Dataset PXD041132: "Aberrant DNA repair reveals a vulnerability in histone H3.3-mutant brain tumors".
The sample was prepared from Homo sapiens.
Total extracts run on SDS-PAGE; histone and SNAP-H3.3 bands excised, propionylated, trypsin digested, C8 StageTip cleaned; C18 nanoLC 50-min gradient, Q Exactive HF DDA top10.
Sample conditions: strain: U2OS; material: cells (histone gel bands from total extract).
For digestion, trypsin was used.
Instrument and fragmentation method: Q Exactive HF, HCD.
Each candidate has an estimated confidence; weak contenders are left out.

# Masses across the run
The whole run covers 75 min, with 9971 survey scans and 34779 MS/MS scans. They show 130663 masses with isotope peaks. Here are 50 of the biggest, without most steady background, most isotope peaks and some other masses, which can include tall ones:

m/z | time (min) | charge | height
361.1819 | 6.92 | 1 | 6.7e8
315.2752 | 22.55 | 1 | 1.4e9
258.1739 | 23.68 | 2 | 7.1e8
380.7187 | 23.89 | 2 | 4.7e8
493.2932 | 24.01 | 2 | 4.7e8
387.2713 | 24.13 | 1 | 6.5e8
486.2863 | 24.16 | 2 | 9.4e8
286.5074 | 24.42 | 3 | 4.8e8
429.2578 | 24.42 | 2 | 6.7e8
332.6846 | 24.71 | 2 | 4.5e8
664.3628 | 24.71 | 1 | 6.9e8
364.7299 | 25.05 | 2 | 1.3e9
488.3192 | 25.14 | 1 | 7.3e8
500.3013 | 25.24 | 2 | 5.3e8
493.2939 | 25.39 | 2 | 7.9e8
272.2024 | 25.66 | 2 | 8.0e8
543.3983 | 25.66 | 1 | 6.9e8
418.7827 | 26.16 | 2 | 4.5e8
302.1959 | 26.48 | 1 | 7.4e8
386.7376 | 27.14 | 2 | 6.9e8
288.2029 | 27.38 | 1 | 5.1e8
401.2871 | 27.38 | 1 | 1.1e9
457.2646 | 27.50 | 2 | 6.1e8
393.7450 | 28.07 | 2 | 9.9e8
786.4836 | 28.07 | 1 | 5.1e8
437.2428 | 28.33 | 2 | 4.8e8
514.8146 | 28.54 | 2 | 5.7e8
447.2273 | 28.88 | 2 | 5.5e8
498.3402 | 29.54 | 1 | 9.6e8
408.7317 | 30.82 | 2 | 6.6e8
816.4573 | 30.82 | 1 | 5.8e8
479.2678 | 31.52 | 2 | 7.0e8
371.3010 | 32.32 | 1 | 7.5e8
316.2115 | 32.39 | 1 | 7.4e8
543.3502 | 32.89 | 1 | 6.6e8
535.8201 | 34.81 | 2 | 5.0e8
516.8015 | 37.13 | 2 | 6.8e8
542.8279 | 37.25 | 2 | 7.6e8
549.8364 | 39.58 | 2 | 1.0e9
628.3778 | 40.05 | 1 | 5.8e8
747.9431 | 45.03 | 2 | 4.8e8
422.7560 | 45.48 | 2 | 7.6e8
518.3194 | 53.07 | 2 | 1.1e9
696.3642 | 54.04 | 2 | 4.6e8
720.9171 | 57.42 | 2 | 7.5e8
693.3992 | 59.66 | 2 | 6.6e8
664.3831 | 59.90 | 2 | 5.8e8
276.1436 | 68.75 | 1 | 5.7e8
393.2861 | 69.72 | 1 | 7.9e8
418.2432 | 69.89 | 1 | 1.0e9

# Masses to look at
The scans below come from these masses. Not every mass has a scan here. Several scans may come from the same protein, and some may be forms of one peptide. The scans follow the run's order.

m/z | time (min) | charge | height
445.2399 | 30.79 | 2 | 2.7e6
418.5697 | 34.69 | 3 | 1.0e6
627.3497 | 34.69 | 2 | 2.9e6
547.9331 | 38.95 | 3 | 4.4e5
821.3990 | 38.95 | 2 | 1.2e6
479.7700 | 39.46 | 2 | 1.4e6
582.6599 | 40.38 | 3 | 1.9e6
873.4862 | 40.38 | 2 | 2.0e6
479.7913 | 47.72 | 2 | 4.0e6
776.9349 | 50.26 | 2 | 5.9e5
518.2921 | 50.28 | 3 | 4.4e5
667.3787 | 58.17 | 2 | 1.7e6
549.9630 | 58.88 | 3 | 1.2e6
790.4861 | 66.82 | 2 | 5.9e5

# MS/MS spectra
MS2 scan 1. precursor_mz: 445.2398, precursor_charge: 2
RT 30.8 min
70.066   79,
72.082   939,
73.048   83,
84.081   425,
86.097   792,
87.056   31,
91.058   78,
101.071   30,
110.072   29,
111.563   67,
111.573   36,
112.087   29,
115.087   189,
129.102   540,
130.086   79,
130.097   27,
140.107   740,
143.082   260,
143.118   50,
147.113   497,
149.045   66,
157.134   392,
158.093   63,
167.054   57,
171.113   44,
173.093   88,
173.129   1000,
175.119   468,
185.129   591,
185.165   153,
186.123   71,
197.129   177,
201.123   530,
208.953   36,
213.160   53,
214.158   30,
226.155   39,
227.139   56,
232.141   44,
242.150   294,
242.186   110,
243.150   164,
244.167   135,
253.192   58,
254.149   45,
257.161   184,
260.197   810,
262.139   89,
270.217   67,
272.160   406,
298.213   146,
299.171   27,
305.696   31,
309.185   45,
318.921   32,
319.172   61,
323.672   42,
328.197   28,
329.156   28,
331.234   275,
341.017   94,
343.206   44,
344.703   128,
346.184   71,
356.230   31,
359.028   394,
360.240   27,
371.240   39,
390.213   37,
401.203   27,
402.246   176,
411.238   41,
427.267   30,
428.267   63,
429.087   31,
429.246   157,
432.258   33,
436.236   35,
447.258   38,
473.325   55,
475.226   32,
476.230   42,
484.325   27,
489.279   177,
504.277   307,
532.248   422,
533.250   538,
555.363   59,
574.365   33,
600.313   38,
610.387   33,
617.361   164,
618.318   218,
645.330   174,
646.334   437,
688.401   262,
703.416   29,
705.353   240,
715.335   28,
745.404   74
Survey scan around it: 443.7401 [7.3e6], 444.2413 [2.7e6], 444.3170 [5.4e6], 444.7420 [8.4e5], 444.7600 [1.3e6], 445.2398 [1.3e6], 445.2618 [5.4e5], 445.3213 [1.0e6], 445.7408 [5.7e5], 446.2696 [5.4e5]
Fragment annotation: 86.097 is immonium L/I, 175.119 is y_1, 272.160 is b_2, 157.134 is a_1, 705.353 is y_7, 618.318 is y_6, 489.279 is y_5, 244.167 is a_2, 158.093 is y_1-NH3, 319.172 is y_3, 254.149 is b_2-H2O, 232.141 is y_2, 600.313 is y_6-H2O, 436.236 is prec-H2O²⁺, 432.258 is y_4, 112.087 is immonium R-NH3, 401.203 is b_3
Top candidate: K(prop)SEGLSGR (fair); (prop)-KSEGLSGR (speculative)
The peaks do not settle the modification site.
Source protein: Pachytene checkpoint protein 2 homolog (TRIP13, Q15645), if the peptide is right

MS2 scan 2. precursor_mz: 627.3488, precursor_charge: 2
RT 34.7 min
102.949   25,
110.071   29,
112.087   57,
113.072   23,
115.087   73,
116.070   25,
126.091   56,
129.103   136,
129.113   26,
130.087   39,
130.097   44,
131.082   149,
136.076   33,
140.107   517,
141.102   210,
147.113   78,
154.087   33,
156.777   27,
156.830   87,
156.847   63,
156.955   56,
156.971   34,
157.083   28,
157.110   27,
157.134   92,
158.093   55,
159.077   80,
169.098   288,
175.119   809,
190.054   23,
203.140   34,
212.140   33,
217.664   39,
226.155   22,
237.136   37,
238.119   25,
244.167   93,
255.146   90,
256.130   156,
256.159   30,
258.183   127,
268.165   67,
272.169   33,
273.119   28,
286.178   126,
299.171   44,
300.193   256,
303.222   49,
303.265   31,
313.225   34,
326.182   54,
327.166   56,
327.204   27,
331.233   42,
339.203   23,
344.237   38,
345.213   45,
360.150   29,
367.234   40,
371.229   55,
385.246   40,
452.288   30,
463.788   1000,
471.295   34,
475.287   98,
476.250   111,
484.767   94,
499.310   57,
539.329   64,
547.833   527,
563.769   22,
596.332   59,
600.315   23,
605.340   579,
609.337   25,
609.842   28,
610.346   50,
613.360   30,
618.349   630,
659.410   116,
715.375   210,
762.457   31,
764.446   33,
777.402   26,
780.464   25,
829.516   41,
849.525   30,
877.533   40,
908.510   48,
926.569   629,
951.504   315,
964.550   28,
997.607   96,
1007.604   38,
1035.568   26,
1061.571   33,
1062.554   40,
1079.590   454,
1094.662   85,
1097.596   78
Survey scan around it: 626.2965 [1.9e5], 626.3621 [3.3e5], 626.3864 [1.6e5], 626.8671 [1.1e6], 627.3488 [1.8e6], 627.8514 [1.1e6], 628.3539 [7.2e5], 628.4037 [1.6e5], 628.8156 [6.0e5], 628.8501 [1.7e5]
Fragment annotation: 175.119 is y_1, 618.349 is prec-H2O²⁺, 1079.590 is b_9, 951.504 is y_8-NH3, 715.375 is y_6, 258.183 is a_2, 286.178 is b_2, 476.250 is y_8-NH3²⁺, 484.767 is y_8²⁺, 157.134 is a_1, 268.165 is b_2-H2O, 539.329 is b_4, 112.087 is immonium R-NH3, 158.093 is y_1-NH3, 877.533 is b_7, 1062.554 is b_9-NH3, 1061.571 is b_9-H2O, 764.446 is b_6, 360.150 is y_3-NH3, 964.550 is b_8, 273.119 is y_2-NH3, 157.110 is y_1-H2O, 129.113 is immonium R, 600.315 is y_5-H2O, 339.203 is int. PQL
Top candidate: K(prop)TPRPQLSDR (good)
Source protein: Atypical kinase COQ8B, mitochondrial (COQ8B, Q96D53)

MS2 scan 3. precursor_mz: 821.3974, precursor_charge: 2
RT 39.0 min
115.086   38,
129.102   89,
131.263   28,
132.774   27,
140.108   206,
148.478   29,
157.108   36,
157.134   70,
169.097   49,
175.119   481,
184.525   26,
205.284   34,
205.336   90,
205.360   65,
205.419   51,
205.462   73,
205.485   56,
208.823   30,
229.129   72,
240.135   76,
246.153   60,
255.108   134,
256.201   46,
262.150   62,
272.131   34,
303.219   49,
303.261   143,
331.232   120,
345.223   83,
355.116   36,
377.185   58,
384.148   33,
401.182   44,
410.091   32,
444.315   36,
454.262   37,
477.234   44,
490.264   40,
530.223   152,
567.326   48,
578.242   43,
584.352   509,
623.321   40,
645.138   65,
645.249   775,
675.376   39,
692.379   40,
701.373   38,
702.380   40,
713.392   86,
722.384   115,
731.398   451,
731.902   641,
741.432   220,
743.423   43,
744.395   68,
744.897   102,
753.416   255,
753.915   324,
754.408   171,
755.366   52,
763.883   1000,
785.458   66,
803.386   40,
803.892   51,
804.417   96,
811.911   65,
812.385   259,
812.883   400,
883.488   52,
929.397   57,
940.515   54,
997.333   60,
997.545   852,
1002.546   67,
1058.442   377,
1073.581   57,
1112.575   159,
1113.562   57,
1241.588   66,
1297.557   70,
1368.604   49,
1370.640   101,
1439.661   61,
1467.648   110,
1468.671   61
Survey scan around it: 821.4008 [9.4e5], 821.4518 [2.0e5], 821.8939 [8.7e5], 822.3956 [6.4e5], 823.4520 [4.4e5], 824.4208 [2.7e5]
Fragment annotation: 763.883 is y_15²⁺, 997.545 is y_11, 645.249 is b_5, 584.352 is y_6, 175.119 is y_1, 812.883 is prec-NH3²⁺, 1058.442 is b_10, 812.385 is prec-H2O²⁺, 1112.575 is y_12, 530.223 is b_4, 255.108 is b_2-NH3, 1467.648 is b_15, 1370.640 is y_14, 713.392 is y_7, 345.223 is y_3, 240.135 is int. PAA, 229.129 is y_2-NH3, 1297.557 is b_13, 1241.588 is y_13, 246.153 is y_2, 929.397 is b_9, 940.515 is y_10, 755.366 is y_15-NH3²⁺, 883.488 is y_9, 169.097 is int. PA, 567.326 is y_6-NH3, 401.182 is b_3, 578.242 is b_11²⁺, 490.264 is y_11-H2O²⁺, 157.108 is y_1-H2O, 272.131 is b_2, 384.148 is b_3-NH3
Top candidate: DREEDGGGLEPAAVAR (firm)
Source protein: Ribosomal RNA processing protein 36 homolog (RRP36, Q96EU6)

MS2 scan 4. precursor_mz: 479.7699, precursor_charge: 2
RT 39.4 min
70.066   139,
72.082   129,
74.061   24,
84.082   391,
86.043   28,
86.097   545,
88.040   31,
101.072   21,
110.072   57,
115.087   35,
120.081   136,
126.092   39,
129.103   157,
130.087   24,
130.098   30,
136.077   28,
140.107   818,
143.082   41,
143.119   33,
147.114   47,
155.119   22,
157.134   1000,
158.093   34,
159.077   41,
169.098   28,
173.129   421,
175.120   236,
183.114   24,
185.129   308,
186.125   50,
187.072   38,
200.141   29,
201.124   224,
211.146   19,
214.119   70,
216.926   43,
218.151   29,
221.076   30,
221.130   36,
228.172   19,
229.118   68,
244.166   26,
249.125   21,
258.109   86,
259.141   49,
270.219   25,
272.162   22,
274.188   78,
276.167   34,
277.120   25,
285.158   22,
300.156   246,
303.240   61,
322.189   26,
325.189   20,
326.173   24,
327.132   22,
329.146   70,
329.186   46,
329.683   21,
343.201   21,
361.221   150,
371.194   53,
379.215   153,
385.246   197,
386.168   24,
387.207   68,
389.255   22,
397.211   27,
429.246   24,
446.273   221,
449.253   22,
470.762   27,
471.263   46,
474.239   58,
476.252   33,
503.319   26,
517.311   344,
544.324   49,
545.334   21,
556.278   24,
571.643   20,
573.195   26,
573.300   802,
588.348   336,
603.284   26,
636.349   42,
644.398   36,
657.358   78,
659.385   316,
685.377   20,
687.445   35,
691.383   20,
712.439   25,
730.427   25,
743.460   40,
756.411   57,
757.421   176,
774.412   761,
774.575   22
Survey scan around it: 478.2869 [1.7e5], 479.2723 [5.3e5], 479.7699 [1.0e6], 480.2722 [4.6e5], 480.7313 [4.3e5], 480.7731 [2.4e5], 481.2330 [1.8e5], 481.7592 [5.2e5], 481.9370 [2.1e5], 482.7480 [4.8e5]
Fragment annotation: 157.134 is a_2, 774.412 is y_8, 86.097 is immonium L/I, 517.311 is y_5, 588.348 is y_6, 659.385 is y_7, 185.129 is b_2, 300.156 is b_3, 175.120 is y_1, 201.124 is int. LD-CO, 446.273 is y_4, 258.109 is int. DAA, 214.119 is int. AAA, 329.146 is int. DAAA, 229.118 is int. LD, 371.194 is b_4, 259.141 is y_2-NH3, 159.077 is int. DA-CO, 143.082 is int. AA, 187.072 is int. DA, 115.087 is int. AA-CO, 276.167 is y_2, 158.093 is y_1-NH3, 88.040 is immonium D, 470.762 is prec-H2O²⁺, 429.246 is y_4-NH3, 74.061 is immonium T, 272.162 is a_3, 389.255 is y_3, 343.201 is a_4
Top candidate: ALDAAAGITR (firm)
Source protein: Receptor expression-enhancing protein 6 (REEP6, Q96HR9)

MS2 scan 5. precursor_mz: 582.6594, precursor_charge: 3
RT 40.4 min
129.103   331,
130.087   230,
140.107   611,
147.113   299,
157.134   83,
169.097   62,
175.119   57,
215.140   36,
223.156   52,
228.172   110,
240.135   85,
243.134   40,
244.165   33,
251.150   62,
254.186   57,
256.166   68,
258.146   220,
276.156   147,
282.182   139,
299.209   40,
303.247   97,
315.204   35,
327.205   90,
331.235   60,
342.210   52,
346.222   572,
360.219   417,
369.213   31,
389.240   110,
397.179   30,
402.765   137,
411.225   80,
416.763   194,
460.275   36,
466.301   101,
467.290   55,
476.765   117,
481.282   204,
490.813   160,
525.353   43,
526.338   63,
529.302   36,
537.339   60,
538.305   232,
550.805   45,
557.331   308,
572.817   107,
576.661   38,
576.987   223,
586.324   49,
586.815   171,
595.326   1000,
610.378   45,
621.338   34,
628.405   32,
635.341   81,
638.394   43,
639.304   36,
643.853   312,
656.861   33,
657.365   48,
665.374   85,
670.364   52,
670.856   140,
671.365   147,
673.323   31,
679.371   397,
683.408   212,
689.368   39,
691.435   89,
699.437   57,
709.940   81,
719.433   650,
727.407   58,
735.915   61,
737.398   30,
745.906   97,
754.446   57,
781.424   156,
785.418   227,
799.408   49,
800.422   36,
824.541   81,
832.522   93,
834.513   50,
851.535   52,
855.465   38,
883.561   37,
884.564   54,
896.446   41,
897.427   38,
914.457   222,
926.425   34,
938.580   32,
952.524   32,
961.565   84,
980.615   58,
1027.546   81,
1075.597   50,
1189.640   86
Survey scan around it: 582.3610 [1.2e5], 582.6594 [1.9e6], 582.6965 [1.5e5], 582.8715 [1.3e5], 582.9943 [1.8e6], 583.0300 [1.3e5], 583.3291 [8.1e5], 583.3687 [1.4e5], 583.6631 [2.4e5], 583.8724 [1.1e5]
Fragment annotation: 595.326 is b_10²⁺, 719.433 is b_6, 360.219 is b_6²⁺, 679.371 is b_12²⁺, 129.103 is y_1-H2O, 643.853 is b_11²⁺, 557.331 is y_5, 147.113 is y_1, 538.305 is b_9²⁺, 130.087 is y_1-NH3, 785.418 is y_7, 576.987 is prec-NH3³⁺, 914.457 is y_8, 258.146 is y_2-H2O, 481.282 is b_8²⁺, 416.763 is b_7²⁺, 586.815 is b_10-NH3²⁺, 781.424 is y_14²⁺, 671.365 is y_6, 276.156 is y_2, 670.856 is b_12-NH3²⁺, 282.182 is int. PAL, 228.172 is a_2, 389.240 is y_3, 745.906 is y_13²⁺, 832.522 is b_7, 691.435 is a_6, 1189.640 is b_10, 961.565 is b_8, 157.134 is a_1, 635.341 is b_11-NH3²⁺, 1027.546 is y_9, 411.225 is int. PALE, 256.166 is b_2, 251.150 is int. HL, 169.097 is int. PA, 735.915 is b_13²⁺, 727.407 is b_13-NH3²⁺, 670.364 is b_12-H2O²⁺, 223.156 is int. HL-CO, 1075.597 is b_9, 586.324 is b_10-H2O²⁺, 525.353 is b_4, 896.446 is y_8-H2O, 243.134 is int. LE, 689.368 is y_12²⁺, 897.427 is y_8-NH3, 576.661 is prec-H2O³⁺, 460.275 is y_4, 215.140 is int. LE-CO, 529.302 is b_9-H2O²⁺, 737.398 is y_13-NH3²⁺
Top candidate: K(prop)AIRGHLENNPALEK (good)
Source protein: Large ribosomal subunit protein uL10 (RPLP0, P05388) (or a close relative)

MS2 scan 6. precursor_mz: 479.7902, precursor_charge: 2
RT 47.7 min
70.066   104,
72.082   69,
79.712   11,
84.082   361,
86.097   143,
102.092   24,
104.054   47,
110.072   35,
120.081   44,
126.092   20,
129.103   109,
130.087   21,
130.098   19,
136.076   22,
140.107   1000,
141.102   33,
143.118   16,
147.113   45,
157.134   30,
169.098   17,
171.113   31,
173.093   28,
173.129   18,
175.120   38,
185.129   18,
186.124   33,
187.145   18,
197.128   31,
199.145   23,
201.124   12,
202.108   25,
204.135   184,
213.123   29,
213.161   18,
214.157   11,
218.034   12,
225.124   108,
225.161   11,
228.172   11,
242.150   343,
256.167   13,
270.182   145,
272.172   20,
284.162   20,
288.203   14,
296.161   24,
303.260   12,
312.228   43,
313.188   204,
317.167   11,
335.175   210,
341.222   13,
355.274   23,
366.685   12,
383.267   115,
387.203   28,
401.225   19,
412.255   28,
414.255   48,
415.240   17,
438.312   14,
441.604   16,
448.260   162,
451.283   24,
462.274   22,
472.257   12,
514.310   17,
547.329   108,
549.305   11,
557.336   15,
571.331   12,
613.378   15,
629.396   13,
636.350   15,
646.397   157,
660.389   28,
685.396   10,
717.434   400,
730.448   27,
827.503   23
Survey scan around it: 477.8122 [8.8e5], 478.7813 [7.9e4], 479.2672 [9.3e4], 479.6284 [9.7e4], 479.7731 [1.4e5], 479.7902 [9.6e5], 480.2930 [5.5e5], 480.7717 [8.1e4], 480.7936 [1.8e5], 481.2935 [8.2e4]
Fragment annotation: 717.434 is y_7, 84.082 is immonium K-NH3, 242.150 is b_2, 335.175 is y_3, 313.188 is b_3, 204.135 is y_2, 448.260 is y_4, 646.397 is y_6, 270.182 is int. AVV, 86.097 is immonium L/I, 383.267 is int. AVVL, 129.103 is y_1-H2O, 225.124 is b_2-NH3, 547.329 is y_5, 72.082 is immonium V, 104.054 is immonium M, 147.113 is y_1, 312.228 is int. VVL, 186.124 is y_2-H2O, 171.113 is int. AV, 412.255 is b_4, 451.283 is y_8²⁺, 296.161 is b_3-NH3, 199.145 is int. VV, 130.087 is y_1-NH3, 401.225 is int. VLMG, 213.161 is int. VL, 143.118 is int. AV-CO, 256.167 is b_5²⁺, 317.167 is y_3-H2O, 214.157 is a_2
Top candidate: GK(prop)AVVLMGK (good)
Source protein: Large ribosomal subunit protein uL10 (RPLP0, P05388)

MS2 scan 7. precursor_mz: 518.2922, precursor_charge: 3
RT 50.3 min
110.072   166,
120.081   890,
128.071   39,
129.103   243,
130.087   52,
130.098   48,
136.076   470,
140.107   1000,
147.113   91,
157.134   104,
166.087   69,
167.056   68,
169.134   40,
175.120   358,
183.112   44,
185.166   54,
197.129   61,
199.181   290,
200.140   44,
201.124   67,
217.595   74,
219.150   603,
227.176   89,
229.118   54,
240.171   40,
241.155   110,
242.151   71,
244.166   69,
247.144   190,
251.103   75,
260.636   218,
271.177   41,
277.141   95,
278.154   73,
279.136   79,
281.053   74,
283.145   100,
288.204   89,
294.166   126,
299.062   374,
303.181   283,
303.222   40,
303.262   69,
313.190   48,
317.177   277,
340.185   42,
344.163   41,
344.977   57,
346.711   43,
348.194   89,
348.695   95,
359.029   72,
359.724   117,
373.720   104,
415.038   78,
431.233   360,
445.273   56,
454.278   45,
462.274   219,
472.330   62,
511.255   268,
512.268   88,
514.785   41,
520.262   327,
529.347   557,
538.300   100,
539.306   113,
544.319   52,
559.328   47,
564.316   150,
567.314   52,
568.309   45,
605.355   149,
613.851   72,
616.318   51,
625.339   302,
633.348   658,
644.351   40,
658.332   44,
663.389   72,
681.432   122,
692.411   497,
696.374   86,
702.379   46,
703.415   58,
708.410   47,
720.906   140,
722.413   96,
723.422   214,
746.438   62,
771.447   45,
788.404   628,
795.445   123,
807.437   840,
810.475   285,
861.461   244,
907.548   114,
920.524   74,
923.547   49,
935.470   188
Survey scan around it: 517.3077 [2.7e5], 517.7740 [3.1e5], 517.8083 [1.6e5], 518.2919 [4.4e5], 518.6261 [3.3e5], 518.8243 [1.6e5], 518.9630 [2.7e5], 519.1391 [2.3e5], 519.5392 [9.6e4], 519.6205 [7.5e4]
Fragment annotation: 807.437 is y_6, 633.348 is b_5, 529.347 is y_4, 692.411 is y_5, 136.076 is immonium Y, 431.233 is b_7²⁺, 175.120 is y_1, 520.262 is b_4, 317.177 is b_5²⁺, 861.461 is b_7, 260.636 is b_4²⁺, 110.072 is immonium H, 605.355 is a_5, 294.166 is b_2, 373.720 is b_6²⁺, 277.141 is b_2-NH3, 288.204 is y_2, 920.524 is y_7, 472.330 is y_3, 746.438 is b_6, 616.318 is b_5-NH3, 708.410 is y_11²⁺, 346.711 is y_5²⁺, 340.185 is int. PEL, 271.177 is y_2-NH3
Top candidate: HRPELIDYGK(prop)LR (good)
Source protein: Alpha-actinin-1 (ACTN1, P12814)

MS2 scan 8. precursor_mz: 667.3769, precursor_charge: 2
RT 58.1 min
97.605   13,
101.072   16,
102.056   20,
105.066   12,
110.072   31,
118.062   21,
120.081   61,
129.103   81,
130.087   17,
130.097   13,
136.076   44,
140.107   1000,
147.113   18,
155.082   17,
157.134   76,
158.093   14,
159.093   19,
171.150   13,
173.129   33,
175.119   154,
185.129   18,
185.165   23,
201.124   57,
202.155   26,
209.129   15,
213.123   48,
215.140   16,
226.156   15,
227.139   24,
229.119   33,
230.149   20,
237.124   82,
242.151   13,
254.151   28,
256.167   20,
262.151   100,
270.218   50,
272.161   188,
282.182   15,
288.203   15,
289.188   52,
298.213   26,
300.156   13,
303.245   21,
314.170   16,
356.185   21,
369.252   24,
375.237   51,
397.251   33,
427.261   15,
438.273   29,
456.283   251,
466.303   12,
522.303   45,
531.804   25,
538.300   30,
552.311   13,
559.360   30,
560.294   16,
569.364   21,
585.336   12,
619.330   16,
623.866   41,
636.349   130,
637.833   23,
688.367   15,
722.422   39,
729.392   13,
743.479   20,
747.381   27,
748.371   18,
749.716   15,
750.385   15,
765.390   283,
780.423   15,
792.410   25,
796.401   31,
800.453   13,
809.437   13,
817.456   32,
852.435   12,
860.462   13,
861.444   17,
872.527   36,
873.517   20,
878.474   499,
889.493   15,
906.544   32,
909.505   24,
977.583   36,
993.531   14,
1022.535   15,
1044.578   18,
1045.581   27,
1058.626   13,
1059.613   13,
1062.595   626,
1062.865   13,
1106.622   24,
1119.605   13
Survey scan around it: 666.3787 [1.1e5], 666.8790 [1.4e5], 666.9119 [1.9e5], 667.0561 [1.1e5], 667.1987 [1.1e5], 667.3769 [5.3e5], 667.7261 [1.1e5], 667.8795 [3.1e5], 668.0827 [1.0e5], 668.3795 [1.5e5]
Fragment annotation: 1062.595 is y_8, 878.474 is y_7, 765.390 is y_6, 456.283 is b_3, 272.161 is b_2, 175.119 is y_1, 636.349 is y_5, 262.151 is y_2, 120.081 is immonium F, 201.124 is int. LS, 375.237 is y_3, 270.218 is int. K(prop)L-CO, 522.303 is y_4, 623.866 is y_9²⁺, 173.129 is int. LS-CO, 438.273 is b_3-H2O, 254.151 is b_2-H2O, 747.381 is y_6-H2O, 1045.581 is y_8-NH3, 298.213 is int. K(prop)L, 531.804 is y_8²⁺, 369.252 is int. K(prop)K(prop), 569.364 is b_4, 102.056 is immonium E, 748.371 is y_6-NH3, 1044.578 is y_8-H2O, 861.444 is y_7-NH3, 158.093 is y_1-NH3, 860.462 is y_7-H2O
Top candidate: SK(prop)K(prop)LENFLSR (good)
Source protein: Ribosomal RNA processing protein 36 homolog (RRP36, Q96EU6)

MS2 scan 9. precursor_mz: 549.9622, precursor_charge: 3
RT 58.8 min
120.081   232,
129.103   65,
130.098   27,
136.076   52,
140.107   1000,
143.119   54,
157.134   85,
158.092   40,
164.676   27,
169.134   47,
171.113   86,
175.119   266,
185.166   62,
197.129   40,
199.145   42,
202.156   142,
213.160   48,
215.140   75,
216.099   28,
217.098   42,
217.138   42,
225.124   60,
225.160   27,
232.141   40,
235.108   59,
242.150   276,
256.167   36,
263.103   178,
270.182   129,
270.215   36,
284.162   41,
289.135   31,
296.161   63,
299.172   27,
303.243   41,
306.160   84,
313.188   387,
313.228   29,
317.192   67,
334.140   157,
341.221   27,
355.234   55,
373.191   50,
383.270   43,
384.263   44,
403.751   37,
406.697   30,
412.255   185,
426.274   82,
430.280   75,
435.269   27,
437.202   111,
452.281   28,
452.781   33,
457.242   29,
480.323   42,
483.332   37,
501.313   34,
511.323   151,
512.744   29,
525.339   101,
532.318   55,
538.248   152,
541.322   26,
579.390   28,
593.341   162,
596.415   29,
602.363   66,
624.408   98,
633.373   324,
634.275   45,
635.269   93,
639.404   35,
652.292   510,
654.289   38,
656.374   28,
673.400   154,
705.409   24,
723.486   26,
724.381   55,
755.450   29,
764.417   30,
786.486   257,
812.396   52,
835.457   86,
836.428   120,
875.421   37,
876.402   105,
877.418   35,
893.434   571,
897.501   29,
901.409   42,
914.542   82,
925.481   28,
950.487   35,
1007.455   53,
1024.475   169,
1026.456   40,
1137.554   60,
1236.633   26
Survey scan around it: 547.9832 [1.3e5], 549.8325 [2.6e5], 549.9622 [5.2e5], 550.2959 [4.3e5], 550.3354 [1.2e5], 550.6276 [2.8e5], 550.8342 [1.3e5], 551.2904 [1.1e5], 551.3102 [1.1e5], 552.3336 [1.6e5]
Against scan 6, the neutral mass is about 689.30 Da heavier. The peaks in common include that scan's b_2, b_3, b_4 and b_5²⁺. Shifted by that mass: scan 6's y_2 to 893.434 (y_7 here), y_3 to 1024.475 (y_8 here), y_4 to 1137.554 (y_9 here), y_5 to 1236.633 (y_10 here).
Fragment annotation: 893.434 is y_7, 652.292 is y_5, 313.188 is b_3, 242.150 is b_2, 175.119 is y_1, 412.255 is b_4, 1024.475 is y_8, 538.248 is y_4, 511.323 is b_5, 270.182 is int. AVV, 437.202 is y_3, 876.402 is y_7-NH3, 624.408 is b_6, 635.269 is y_5-NH3, 171.113 is int. AV, 306.160 is y_2, 296.161 is b_3-NH3, 185.166 is int. VL-CO, 1137.554 is y_9, 225.124 is b_2-NH3, 355.234 is int. K(prop)AV, 143.119 is int. AV-CO, 1007.455 is y_8-NH3, 373.191 is int. MGK(prop), 213.160 is int. VL, 634.275 is y_5-H2O, 384.263 is a_4, 199.145 is int. VV, 158.092 is y_1-NH3, 875.421 is y_7-H2O, 483.332 is a_5, 256.167 is b_5²⁺, 289.135 is y_2-NH3, 755.450 is b_7, 512.744 is y_8²⁺, 596.415 is a_6, 457.242 is int. GK(prop)NT, 216.099 is int. NT, 299.172 is int. K(prop)N, 1236.633 is y_10
Top candidate: GK(prop)AVVLMGK(prop)NTMMR (good)
Source protein: Large ribosomal subunit protein uL10 (RPLP0, P05388)

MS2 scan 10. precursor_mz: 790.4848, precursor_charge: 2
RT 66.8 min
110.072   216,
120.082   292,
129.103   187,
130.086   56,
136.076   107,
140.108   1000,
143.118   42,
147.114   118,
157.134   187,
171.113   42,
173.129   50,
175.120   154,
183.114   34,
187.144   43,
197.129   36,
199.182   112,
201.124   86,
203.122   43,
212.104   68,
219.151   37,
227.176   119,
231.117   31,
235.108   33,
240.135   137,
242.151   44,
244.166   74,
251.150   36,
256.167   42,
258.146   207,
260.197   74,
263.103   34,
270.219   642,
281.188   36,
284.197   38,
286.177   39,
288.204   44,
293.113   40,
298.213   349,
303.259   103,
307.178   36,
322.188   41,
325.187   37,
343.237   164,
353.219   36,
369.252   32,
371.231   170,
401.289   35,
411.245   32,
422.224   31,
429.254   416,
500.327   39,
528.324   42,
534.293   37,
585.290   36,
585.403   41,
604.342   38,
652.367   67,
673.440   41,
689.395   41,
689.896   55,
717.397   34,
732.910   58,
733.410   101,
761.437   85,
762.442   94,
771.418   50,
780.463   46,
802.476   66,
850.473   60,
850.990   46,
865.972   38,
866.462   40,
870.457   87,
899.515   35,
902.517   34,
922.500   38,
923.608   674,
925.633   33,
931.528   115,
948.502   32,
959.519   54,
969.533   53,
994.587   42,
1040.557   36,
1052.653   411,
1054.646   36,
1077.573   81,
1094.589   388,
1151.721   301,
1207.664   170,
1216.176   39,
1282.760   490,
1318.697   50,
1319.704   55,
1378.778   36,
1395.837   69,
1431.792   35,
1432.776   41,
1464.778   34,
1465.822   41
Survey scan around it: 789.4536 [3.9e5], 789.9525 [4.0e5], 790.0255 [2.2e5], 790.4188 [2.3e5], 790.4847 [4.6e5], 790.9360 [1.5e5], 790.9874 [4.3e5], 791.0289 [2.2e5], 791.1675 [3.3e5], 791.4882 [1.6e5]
Fragment annotation: 923.608 is y_8, 270.219 is a_2, 1282.760 is y_11, 429.254 is b_3, 1052.653 is y_9, 298.213 is b_2, 1151.721 is y_10, 157.134 is a_1, 175.120 is y_1, 1395.837 is y_12, 850.473 is b_7-NH3, 288.204 is y_2, 528.324 is b_4, 500.327 is a_4, 281.188 is b_2-NH3, 401.289 is y_3, 411.245 is b_3-H2O
Top candidate: K(prop)LMVEPLQAILIR (good)
Source protein: Cullin-2 (CUL2, Q13617)

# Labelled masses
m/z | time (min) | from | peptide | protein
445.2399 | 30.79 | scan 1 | K(prop)SEGLSGR (uncertain) | TRIP13, if the peptide is right
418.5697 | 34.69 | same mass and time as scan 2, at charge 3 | K(prop)TPRPQLSDR | COQ8B
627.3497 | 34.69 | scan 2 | K(prop)TPRPQLSDR | COQ8B
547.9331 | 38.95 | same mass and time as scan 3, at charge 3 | DREEDGGGLEPAAVAR | RRP36
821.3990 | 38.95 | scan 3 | DREEDGGGLEPAAVAR | RRP36
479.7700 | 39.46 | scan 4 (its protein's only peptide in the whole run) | ALDAAAGITR | REEP6 (rests on one peptide)
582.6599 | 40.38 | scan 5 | K(prop)AIRGHLENNPALEK | RPLP0 (or a close relative)
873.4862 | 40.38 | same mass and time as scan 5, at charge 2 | K(prop)AIRGHLENNPALEK | RPLP0 (or a close relative)
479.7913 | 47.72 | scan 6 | GK(prop)AVVLMGK | RPLP0
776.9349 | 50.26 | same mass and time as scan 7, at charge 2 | HRPELIDYGK(prop)LR | ACTN1
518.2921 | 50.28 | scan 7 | HRPELIDYGK(prop)LR | ACTN1
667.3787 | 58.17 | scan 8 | SK(prop)K(prop)LENFLSR | RRP36
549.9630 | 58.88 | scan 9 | GK(prop)AVVLMGK(prop)NTMMR | RPLP0
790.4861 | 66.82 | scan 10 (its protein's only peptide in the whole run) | K(prop)LMVEPLQAILIR | CUL2 (rests on one peptide)

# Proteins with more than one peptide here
- Scans 3 and 8: 2 peptides of Ribosomal RNA processing protein 36 homolog (RRP36, Q96EU6). These scans cover residues 24-39 and 232-241 of its 259 residues.
- Scans 5, 6 and 9: 3 peptides of Large ribosomal subunit protein uL10 (RPLP0, P05388). These scans cover residues 49-77 of its 317 residues. 1 of the peptides could also come from a close relative.